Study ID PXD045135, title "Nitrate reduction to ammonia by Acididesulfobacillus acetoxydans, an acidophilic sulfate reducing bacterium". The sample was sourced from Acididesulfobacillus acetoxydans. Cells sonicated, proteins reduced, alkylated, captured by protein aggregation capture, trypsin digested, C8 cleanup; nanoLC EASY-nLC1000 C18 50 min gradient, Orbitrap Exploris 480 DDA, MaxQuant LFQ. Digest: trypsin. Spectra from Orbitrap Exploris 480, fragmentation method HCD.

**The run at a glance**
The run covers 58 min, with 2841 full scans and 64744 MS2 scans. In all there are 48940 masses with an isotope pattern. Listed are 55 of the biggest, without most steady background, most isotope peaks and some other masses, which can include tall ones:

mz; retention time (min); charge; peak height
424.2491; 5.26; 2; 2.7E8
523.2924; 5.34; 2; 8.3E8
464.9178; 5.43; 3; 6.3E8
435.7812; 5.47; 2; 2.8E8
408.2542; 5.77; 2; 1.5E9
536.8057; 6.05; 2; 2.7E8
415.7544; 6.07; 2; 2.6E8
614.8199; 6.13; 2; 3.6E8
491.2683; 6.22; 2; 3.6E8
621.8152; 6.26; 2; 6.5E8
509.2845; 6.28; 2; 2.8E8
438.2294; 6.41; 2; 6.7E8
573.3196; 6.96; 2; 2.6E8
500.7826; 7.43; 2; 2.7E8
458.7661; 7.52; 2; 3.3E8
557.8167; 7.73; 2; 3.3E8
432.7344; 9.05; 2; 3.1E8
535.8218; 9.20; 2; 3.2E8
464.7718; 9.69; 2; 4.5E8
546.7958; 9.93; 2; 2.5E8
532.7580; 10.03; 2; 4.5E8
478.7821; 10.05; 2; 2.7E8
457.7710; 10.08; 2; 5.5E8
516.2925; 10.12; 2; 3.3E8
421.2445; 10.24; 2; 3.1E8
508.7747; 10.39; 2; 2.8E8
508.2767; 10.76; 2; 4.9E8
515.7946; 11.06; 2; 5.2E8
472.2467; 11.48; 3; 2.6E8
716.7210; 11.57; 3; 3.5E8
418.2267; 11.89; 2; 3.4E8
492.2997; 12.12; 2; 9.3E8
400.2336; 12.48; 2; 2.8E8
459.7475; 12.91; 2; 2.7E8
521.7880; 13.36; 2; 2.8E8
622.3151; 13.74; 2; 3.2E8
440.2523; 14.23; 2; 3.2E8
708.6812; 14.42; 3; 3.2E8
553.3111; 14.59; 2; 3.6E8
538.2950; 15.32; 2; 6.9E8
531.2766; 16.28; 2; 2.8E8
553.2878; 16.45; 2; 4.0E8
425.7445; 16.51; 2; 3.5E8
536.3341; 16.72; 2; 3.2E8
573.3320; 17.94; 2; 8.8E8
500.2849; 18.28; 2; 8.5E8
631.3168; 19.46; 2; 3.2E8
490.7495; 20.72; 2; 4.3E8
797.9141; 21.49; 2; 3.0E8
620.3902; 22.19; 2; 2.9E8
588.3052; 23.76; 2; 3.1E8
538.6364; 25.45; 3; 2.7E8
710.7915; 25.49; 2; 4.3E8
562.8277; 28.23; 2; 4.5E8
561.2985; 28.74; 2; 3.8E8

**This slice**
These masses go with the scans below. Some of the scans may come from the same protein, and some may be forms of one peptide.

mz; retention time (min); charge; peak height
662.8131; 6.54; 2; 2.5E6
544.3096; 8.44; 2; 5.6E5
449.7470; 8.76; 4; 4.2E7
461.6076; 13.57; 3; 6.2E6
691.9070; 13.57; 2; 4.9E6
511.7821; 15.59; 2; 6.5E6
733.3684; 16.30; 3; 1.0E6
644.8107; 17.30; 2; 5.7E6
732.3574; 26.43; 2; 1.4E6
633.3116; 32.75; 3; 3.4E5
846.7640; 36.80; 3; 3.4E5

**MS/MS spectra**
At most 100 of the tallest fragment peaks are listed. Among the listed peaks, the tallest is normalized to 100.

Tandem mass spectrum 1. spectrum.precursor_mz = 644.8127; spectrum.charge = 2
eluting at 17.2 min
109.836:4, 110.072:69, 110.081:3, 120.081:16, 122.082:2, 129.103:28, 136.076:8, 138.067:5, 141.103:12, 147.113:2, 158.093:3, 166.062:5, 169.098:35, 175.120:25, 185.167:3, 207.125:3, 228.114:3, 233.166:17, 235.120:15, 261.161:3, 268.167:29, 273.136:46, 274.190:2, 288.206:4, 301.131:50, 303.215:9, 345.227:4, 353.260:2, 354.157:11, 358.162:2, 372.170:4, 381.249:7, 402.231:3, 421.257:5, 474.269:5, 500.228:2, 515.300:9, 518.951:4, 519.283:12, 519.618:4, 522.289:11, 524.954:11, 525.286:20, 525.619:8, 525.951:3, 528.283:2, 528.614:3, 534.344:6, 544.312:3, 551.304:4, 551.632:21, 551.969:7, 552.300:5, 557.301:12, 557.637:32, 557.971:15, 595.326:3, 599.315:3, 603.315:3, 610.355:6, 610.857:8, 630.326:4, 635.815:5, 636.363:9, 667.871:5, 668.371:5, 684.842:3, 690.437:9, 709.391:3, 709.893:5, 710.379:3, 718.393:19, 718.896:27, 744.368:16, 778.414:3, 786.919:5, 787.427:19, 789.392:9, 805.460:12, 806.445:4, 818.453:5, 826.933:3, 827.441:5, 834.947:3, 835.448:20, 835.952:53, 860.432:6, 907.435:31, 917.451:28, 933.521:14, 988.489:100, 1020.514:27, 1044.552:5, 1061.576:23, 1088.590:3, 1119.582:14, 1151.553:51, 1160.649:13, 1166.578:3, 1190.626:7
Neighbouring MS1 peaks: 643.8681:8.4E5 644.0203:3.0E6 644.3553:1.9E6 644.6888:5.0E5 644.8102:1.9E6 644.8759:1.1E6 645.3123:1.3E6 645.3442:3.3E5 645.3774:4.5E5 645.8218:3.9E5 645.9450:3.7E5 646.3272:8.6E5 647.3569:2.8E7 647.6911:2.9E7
Assigned peaks: {"175.120": "y1 +R", "274.190": "y2 +V", "345.227": "y3 +A", "474.269": "y4 +E", "603.315": "y5 +E", "789.392": "y6 +W", "860.432": "y7 +A", "917.451": "y8 +G", "988.489": "y9 +A", "1151.553": "y10 +Y", "301.131": "b2 +HY", "372.170": "b3 +A", "500.228": "b5 +GA", "158.093": "y1-NH3", "354.157": "b3-H2O", "273.136": "a2", "110.072": "immonium H", "136.076": "immonium Y"}
Peptide: HYAGAWEEAVR (high)
From: Coenzyme PQQ synthesis protein E (DEACI_2421, A0A8S0VXB5)
Likely co-fragmented peptide: KVQQDGVIFVR, charge 2, m/z 644.88; its peaks: y3 421.257, y4 534.344, b5 599.315, y6 690.437, y7 805.460, y8 933.521, y9 1061.576, y10 1160.649

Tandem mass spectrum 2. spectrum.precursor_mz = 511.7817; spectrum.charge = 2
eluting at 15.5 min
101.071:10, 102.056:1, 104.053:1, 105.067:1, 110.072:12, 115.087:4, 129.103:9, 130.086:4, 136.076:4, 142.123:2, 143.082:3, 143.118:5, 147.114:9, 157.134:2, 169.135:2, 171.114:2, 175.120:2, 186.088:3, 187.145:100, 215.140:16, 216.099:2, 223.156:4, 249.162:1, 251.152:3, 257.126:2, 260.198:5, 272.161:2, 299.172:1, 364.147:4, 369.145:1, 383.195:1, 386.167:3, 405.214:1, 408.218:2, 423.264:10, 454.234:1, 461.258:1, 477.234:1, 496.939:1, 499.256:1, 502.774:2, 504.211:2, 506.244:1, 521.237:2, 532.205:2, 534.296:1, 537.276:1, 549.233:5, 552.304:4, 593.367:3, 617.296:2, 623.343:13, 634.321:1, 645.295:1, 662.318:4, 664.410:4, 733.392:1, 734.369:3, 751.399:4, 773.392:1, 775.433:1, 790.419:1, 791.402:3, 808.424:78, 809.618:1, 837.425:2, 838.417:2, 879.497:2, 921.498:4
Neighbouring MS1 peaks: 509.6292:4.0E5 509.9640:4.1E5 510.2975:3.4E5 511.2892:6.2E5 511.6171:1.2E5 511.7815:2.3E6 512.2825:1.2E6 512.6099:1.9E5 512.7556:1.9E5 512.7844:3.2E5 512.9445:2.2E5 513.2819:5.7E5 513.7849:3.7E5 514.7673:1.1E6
Assigned peaks: {"147.114": "y1 +K", "260.198": "y2 +L", "423.264": "y3 +Y", "552.304": "y4 +E", "623.343": "y5 +A", "751.399": "y6 +Q", "808.424": "y7 +G", "461.258": "y8^2+ +L", "215.140": "b2 +TL", "272.161": "b3 +G", "129.103": "y1-H2O", "130.086": "y1-NH3", "534.296": "y4-H2O", "733.392": "y6-H2O", "734.369": "y6-NH3", "790.419": "y7-H2O", "791.402": "y7-NH3", "383.195": "b4-NH3", "454.234": "b5-NH3", "187.145": "a2", "502.774": "precursor-H2O^2+", "143.118": "int(LG-CO)", "171.114": "int(LG)", "186.088": "int(GQ)", "257.126": "int(GQA)", "299.172": "int(LGQ)", "386.167": "int(GQAE)", "477.234": "int(AEYL)", "101.071": "immonium Q", "102.056": "immonium E", "136.076": "immonium Y"}
Peptide: TLGQAEYLK (high)
From: PhoH-like protein (DEACI_1274, A0A8S0WRR6)

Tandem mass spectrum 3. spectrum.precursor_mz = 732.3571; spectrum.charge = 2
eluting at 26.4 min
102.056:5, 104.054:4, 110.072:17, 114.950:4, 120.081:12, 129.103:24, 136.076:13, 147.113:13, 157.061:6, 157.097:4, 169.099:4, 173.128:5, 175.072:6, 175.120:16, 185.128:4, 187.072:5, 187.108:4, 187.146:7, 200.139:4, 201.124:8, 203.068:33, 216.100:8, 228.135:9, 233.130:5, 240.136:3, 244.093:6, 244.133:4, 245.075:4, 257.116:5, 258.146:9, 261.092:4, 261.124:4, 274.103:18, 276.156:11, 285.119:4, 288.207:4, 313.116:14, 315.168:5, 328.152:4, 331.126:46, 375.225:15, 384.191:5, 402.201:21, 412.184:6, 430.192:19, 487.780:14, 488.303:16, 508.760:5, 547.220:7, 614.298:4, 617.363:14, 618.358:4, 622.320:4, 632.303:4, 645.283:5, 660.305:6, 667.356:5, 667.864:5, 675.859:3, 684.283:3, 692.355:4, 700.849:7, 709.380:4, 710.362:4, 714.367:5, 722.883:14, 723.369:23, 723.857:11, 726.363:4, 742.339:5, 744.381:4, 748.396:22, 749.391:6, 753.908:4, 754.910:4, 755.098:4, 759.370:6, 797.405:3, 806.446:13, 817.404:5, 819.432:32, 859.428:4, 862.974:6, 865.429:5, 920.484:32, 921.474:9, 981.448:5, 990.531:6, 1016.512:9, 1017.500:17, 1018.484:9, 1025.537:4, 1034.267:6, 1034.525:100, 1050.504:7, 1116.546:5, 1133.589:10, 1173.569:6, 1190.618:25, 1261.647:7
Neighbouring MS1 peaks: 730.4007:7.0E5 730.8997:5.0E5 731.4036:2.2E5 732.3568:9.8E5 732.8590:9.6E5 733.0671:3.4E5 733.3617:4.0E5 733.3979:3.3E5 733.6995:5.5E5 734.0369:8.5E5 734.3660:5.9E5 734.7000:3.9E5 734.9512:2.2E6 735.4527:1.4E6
Assigned peaks: {"147.113": "y1 +K", "276.156": "y2 +E", "375.225": "y3 +V", "488.303": "y4 +L", "748.396": "y6 +ME", "819.432": "y7 +A", "920.484": "y8 +T", "1034.525": "y9 +N", "1133.589": "y10 +V", "1190.618": "y11 +G", "1261.647": "y12 +A", "203.068": "b2 +SD", "274.103": "b3 +A", "331.126": "b4 +G", "430.192": "b5 +V", "645.283": "b7 +NT", "129.103": "y1-H2O", "258.146": "y2-H2O", "1016.512": "y9-H2O", "1017.500": "y9-NH3", "508.760": "y9-H2O^2+", "1116.546": "y10-NH3", "1173.569": "y11-NH3", "622.320": "y12-H2O^2+", "313.116": "b4-H2O", "412.184": "b5-H2O", "175.072": "a2", "402.201": "a5", "723.857": "precursor-NH3^2+", "157.097": "int(GV)", "187.072": "int(DA)", "216.100": "int(NT)", "228.135": "int(AGV)", "244.093": "int(DAG)", "261.092": "int(ME)", "315.168": "int(VNT)", "102.056": "immonium E", "104.054": "immonium M"}
Peptide: SDAGVNTAMELVEK (high)
From: Signal recognition particle receptor FtsY (ftsY, A0A8S0X0R1)

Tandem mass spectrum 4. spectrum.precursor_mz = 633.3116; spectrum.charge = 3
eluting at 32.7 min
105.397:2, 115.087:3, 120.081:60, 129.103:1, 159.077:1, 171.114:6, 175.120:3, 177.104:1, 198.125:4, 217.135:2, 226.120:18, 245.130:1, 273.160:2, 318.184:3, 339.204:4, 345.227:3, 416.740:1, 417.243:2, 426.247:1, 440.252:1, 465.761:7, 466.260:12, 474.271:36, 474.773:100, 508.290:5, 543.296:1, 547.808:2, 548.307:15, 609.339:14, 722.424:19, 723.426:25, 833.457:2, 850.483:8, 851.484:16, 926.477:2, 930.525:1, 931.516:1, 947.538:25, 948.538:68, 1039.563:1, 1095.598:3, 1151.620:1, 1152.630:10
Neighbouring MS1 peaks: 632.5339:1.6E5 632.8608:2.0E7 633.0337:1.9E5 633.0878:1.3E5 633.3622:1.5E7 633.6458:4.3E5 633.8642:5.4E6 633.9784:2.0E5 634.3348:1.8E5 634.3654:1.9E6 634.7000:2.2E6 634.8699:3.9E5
Assigned peaks: {"175.120": "y1 +R", "926.477": "y8", "1039.563": "y9 +L", "1152.630": "y10 +L", "159.077": "a2"}
Peptide: DANEAMNLLGLEDSHLR (fairly high); GLEDVNNYM[+15.9949]KNGMAAVR (very low)
The fragments do not clearly separate these candidates.
From: PhoH-like protein (DEACI_1274, A0A8S0WRR6)
Likely co-fragmented peptide: LGFPQLTYGIR, charge 2, m/z 632.86; its peaks: b2 171.114, b3 318.184, y3 345.227, y4 508.290, b5 543.296, y5 609.339, y6 722.424, y7 850.483, y10 1151.620

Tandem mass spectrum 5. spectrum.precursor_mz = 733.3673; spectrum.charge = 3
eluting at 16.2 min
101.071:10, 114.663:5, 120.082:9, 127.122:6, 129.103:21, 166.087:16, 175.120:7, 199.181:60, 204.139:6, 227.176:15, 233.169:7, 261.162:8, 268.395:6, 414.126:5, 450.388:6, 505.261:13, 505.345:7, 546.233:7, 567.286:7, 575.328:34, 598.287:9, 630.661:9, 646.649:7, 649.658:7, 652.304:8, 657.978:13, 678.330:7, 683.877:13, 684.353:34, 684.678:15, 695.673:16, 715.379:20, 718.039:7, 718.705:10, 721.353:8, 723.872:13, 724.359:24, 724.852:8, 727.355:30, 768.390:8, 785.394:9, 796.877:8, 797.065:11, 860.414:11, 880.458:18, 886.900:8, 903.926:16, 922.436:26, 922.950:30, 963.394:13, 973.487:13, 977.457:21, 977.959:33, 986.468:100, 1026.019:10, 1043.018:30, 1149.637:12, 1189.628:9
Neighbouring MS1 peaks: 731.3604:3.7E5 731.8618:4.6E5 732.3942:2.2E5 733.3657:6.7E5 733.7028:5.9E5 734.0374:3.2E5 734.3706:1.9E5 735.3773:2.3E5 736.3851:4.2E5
Assigned peaks: {"166.087": "y1 +F", "567.286": "y5", "505.261": "y9^2+", "598.287": "y11^2+ +AD", "886.900": "y15^2+", "922.436": "y16^2+ +A", "986.468": "y17^2+ +Q", "657.978": "y17^3+", "1043.018": "y18^2+ +I", "695.673": "y18^3+", "227.176": "b2 +II", "723.872": "b12^2+", "880.458": "b15^2+ +GQK", "973.487": "b17^2+ +EG", "796.877": "y14-NH3^2+", "977.457": "y17-H2O^2+", "977.959": "y17-NH3^2+", "199.181": "a2", "727.355": "precursor-H2O^3+", "101.071": "immonium Q", "120.082": "immonium F"}
Peptide: IIQAYEREADRTGQKEGSF (high)
From: PhoH-like protein (DEACI_1274, A0A8S0WRR6)

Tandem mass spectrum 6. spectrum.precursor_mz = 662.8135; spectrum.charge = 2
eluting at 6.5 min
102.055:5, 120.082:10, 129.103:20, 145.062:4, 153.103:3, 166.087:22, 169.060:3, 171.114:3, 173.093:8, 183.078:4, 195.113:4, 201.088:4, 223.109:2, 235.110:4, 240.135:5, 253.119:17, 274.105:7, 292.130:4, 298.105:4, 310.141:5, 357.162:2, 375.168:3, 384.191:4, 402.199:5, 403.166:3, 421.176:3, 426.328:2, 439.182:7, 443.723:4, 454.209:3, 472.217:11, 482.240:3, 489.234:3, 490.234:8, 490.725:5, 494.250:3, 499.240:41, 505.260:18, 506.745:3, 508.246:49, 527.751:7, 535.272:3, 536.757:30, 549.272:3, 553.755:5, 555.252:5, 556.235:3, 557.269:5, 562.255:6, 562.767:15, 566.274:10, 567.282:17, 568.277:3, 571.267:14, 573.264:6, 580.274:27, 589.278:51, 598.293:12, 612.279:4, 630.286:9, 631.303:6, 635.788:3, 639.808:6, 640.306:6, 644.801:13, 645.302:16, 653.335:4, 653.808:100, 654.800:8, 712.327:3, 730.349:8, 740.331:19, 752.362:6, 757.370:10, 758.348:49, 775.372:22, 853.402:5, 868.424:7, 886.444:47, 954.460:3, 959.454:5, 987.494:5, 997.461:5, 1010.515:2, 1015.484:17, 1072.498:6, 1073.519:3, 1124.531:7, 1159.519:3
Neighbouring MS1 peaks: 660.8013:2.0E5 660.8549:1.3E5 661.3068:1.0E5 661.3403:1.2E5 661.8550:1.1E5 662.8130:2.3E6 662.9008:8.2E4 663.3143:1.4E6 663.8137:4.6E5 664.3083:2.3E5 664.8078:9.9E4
Relative to scan 5, this peptide measures about 873.47 Da lighter. The peaks in common include scan 5's y1, y5, y9^2+ and y11^2+. Shifted by that mass, divided by the ion's charge: that scan's b15^2+ to 443.723 (b8^2+ here), b17^2+ to 536.757 (b10^2+ here).
Assigned peaks: {"166.087": "y1 +F", "253.119": "y2 +S", "310.141": "y3 +G", "439.182": "y4 +E", "567.282": "y5 +K", "752.362": "y7 +GQ", "853.402": "y8 +T", "505.260": "y9^2+ +R", "1124.531": "y10 +D", "562.767": "y10^2+", "598.293": "y11^2+ +A", "201.088": "b2 +EA", "472.217": "b4 +DR", "573.264": "b5 +T", "630.286": "b6 +G", "758.348": "b7 +Q", "886.444": "b8 +K", "443.723": "b8^2+", "1015.484": "b9 +E", "508.246": "b9^2+", "1072.498": "b10 +G", "536.757": "b10^2+", "580.274": "b11^2+ +S", "235.110": "y2-H2O", "292.130": "y3-H2O", "421.176": "y4-H2O", "549.272": "y5-H2O", "589.278": "y11-H2O^2+", "183.078": "b2-H2O", "298.105": "b3-H2O", "454.209": "b4-H2O", "555.252": "b5-H2O", "556.235": "b5-NH3", "612.279": "b6-H2O", "740.331": "b7-H2O", "868.424": "b8-H2O", "997.461": "b9-H2O", "499.240": "b9-H2O^2+", "527.751": "b10-H2O^2+", "571.267": "b11-H2O^2+", "102.055": "a1", "173.093": "a2", "730.349": "a7", "987.494": "a9", "653.808": "precursor-H2O^2+", "145.062": "int(GS)", "274.105": "int(EGS)", "402.199": "int(KEGS)", "120.082": "immonium F"}
Peptide: EADRTGQKEGSF (high)
From: PhoH-like protein (DEACI_1274, A0A8S0WRR6)

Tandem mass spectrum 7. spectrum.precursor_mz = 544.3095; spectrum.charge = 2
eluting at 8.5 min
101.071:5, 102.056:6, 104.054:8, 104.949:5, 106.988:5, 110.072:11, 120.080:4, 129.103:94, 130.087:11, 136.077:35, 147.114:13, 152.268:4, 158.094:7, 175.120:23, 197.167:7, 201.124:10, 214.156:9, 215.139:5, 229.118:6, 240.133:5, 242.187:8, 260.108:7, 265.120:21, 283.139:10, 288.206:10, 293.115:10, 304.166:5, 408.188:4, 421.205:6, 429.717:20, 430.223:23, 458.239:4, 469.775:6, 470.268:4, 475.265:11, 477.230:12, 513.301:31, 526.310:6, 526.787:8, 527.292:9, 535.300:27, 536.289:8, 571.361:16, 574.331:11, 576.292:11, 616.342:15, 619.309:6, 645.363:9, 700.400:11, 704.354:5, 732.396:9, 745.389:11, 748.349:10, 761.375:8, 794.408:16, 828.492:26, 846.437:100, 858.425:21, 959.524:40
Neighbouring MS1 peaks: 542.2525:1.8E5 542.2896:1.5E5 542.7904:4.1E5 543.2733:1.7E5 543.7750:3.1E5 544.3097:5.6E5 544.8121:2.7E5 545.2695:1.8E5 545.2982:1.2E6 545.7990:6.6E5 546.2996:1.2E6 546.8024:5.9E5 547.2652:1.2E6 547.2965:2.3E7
Assigned peaks: {"175.120": "y1 +R", "288.206": "y2 +L", "616.342": "y5 +AQE", "745.389": "y6 +E", "846.437": "y7 +T", "959.524": "y8 +L", "242.187": "b2 +KL", "158.094": "y1-NH3", "527.292": "y4-H2O", "535.300": "precursor-H2O^2+", "101.071": "immonium Q", "102.056": "immonium E"}
Peptide: KLTEAQELR (high)
From: Signal recognition particle receptor FtsY (ftsY, A0A8S0X0R1)

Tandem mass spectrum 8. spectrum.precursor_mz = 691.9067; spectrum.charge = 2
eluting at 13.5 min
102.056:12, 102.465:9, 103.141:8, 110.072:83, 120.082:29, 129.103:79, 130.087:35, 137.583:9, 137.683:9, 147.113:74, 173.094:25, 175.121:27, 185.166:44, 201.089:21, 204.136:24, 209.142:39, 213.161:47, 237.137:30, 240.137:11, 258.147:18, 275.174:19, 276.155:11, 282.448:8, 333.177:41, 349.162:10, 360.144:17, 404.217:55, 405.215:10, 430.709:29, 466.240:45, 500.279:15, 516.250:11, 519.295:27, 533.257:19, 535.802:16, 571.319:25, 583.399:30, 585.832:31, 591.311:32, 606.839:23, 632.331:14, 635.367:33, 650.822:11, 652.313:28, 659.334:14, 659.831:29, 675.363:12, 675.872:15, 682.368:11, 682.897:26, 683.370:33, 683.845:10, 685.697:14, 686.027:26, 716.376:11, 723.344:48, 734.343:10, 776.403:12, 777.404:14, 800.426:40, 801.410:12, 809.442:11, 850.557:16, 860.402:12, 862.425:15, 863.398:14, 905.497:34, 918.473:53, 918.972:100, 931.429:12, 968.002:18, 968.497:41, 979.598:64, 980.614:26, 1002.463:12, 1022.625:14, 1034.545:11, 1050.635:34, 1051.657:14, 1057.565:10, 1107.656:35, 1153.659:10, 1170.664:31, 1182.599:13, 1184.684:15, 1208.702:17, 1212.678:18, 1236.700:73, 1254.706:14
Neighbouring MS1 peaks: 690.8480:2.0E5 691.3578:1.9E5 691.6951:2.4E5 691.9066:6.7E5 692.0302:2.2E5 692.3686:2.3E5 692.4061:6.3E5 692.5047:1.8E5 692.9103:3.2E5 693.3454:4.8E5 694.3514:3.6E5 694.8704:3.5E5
Assigned peaks: {"147.113": "y1 +K", "276.155": "y2 +E", "333.177": "y3 +G", "404.217": "y4 +A", "533.257": "y5 +E", "632.331": "y6 +V", "800.426": "y8 +PA", "1057.565": "y10 +TR", "1170.664": "y11 +L", "585.832": "y11^2+", "635.367": "y12^2+ +V", "213.161": "b2 +IV", "583.399": "b5 +LTR", "850.557": "b8 +PAV", "979.598": "b9 +E", "1050.635": "b10 +A", "1107.656": "b11 +G", "1236.700": "b12 +E", "129.103": "y1-H2O", "130.087": "y1-NH3", "258.147": "y2-H2O", "185.166": "a2", "1208.702": "a12", "682.897": "precursor-H2O^2+", "102.056": "immonium E"}
Peptide: IVLTRPAVEAGEK (high)
From: PhoH-like protein (DEACI_1274, A0A8S0WRR6)
Likely co-fragmented peptide: AEFEKEQPFAGK, charge 2, m/z 690.85; its peaks: b2 201.089, y2 204.136, y3 275.174, y5 519.295, b6 734.343, y7 776.403

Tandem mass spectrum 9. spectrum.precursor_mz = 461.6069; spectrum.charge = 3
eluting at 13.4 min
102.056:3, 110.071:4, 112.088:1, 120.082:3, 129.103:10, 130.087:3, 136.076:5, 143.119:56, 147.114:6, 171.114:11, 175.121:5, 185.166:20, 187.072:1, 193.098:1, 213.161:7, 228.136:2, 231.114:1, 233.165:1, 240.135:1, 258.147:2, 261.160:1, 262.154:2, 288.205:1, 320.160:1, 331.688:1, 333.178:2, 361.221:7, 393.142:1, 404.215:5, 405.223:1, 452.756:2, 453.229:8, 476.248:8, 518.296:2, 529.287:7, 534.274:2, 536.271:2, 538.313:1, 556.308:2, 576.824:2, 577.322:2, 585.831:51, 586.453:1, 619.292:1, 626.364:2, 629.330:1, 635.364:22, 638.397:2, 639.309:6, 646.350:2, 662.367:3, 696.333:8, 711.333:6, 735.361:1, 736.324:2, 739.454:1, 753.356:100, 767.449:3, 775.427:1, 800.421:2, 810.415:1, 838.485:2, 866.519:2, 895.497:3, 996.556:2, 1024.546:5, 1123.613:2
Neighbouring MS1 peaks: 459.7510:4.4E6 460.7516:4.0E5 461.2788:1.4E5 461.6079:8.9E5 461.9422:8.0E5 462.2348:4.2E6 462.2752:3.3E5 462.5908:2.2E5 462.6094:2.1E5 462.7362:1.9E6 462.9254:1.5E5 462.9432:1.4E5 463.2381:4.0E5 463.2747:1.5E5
Same neutral mass as scan 8, in a different charge state and at about the same time. Recurring here: scan 8's b2, y1, y3, y4, y8, y11^2+ and y12^2+.
Assigned peaks: {"147.114": "y1 +K", "333.178": "y3 +GE", "404.215": "y4 +A", "800.421": "y8", "529.287": "y10^2+ +TR", "585.831": "y11^2+ +L", "635.364": "y12^2+ +V", "213.161": "b2 +IV", "129.103": "y1-H2O", "130.087": "y1-NH3", "258.147": "y2-H2O", "576.824": "y11-H2O^2+", "577.322": "y11-NH3^2+", "626.364": "y12-H2O^2+", "185.166": "a2", "102.056": "immonium E", "112.088": "immonium R-NH3"}
Peptide: IVLTRPAVEAGEK (high)
From: PhoH-like protein (DEACI_1274, A0A8S0WRR6)
Likely co-fragmented peptide: GIGGYDVSR, charge 2, m/z 462.23; its peaks: b2 171.114, y1 175.121, b3 228.136, y2 262.154, y3 361.221, y4 476.248, y5 639.309, y6 696.333, y7 753.356

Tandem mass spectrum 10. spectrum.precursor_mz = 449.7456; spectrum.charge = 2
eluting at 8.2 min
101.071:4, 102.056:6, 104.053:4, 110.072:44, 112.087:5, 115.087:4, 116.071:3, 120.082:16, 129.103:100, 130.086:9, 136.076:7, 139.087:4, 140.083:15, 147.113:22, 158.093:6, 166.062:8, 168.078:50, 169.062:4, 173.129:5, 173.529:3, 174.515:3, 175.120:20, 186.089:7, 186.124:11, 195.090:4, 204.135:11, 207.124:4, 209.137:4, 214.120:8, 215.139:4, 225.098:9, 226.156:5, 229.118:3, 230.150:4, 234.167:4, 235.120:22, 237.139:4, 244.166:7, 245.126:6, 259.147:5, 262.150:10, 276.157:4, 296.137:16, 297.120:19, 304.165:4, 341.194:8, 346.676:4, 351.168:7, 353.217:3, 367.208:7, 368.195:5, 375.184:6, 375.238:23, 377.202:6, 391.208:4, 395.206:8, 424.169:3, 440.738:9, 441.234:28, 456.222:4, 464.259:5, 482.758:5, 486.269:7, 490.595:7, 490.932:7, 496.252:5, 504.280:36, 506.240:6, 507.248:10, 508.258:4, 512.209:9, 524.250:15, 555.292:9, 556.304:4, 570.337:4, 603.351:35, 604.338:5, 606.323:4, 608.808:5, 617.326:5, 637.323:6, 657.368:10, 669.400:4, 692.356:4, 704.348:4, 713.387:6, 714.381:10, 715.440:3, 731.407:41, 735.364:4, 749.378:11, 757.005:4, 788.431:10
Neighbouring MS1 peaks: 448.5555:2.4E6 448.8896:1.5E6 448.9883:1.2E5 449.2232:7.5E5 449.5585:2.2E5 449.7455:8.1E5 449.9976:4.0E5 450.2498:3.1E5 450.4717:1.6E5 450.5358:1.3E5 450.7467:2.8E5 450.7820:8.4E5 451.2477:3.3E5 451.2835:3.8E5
Assigned peaks: none made
Peptide: unidentified

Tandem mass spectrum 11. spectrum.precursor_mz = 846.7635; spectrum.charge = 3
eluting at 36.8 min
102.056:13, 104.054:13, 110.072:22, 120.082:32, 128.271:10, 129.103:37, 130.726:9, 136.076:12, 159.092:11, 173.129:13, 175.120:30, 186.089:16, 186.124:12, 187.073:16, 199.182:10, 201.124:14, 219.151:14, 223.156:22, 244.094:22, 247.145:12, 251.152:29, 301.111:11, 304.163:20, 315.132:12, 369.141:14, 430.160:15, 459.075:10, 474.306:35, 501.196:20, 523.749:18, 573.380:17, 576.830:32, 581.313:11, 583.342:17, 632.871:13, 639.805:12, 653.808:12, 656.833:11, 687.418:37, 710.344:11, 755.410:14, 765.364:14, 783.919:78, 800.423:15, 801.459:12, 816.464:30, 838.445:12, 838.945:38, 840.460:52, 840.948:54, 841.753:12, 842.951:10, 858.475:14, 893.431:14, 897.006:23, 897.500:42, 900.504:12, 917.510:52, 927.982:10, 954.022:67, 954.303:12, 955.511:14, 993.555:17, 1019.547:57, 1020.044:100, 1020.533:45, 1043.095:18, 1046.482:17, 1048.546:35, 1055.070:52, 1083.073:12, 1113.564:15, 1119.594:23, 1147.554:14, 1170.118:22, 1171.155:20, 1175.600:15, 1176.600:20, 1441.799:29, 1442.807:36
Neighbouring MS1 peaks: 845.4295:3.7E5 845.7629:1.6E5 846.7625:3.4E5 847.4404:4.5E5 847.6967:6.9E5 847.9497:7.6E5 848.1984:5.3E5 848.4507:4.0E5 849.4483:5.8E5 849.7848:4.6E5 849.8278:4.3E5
Assigned peaks: {"175.120": "y1 +R", "304.163": "y2 +E", "576.830": "y9^2+", "755.410": "y12^2+ +LED", "783.919": "y13^2+ +G", "840.460": "y14^2+ +L", "897.006": "y15^2+ +L", "954.022": "y16^2+ +N", "1019.547": "y17^2+ +M", "1055.070": "y18^2+ +A", "1119.594": "y19^2+ +E", "1176.600": "y20^2+ +N", "187.073": "b2 +DA", "301.111": "b3 +N", "430.160": "b4 +E", "501.196": "b5 +A", "315.132": "int(ANE)", "102.056": "immonium E", "104.054": "immonium M", "110.072": "immonium H", "897.500": "y15^2+ M+1", "1020.044": "y17^2+ M+1"}
Peptide: DANEAMNLLGLEDSHLRLLEER (high)
From: PhoH-like protein (DEACI_1274, A0A8S0WRR6)
Likely co-fragmented peptide: ILNMHGHENPYLLHKELGELMTENVTVVR, charge 4, m/z 847.45; its peaks: y4 474.306, y6 687.418, y7 816.464, y8 917.510, y9 1048.546

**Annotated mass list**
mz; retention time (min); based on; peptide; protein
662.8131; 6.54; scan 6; EADRTGQKEGSF; PhoH-like protein (A0A8S0WRR6)
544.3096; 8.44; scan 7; KLTEAQELR; ftsY
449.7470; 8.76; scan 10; unknown; -
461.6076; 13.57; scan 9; IVLTRPAVEAGEK; PhoH-like protein (A0A8S0WRR6)
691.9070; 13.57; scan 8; IVLTRPAVEAGEK; PhoH-like protein (A0A8S0WRR6)
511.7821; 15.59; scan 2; TLGQAEYLK; PhoH-like protein (A0A8S0WRR6)
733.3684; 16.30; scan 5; IIQAYEREADRTGQKEGSF; PhoH-like protein (A0A8S0WRR6)
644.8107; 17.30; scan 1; HYAGAWEEAVR; Coenzyme PQQ synthesis protein E (A0A8S0VXB5)
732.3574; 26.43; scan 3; SDAGVNTAMELVEK; ftsY
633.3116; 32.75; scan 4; DANEAMNLLGLEDSHLR; PhoH-like protein (A0A8S0WRR6)
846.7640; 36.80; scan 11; DANEAMNLLGLEDSHLRLLEER; PhoH-like protein (A0A8S0WRR6)

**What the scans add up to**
- Scans 2, 4, 5, 6, 8, 9 and 11: 6 peptides of PhoH-like protein (DEACI_1274, A0A8S0WRR6). These scans cover residues 3-24, 106-114, 152-164 and 300-318 of its 318 residues.
- Scans 3 and 7: 2 peptides of Signal recognition particle receptor FtsY (ftsY, A0A8S0X0R1). These scans cover residues 48-61 and 70-78 of its 310 residues.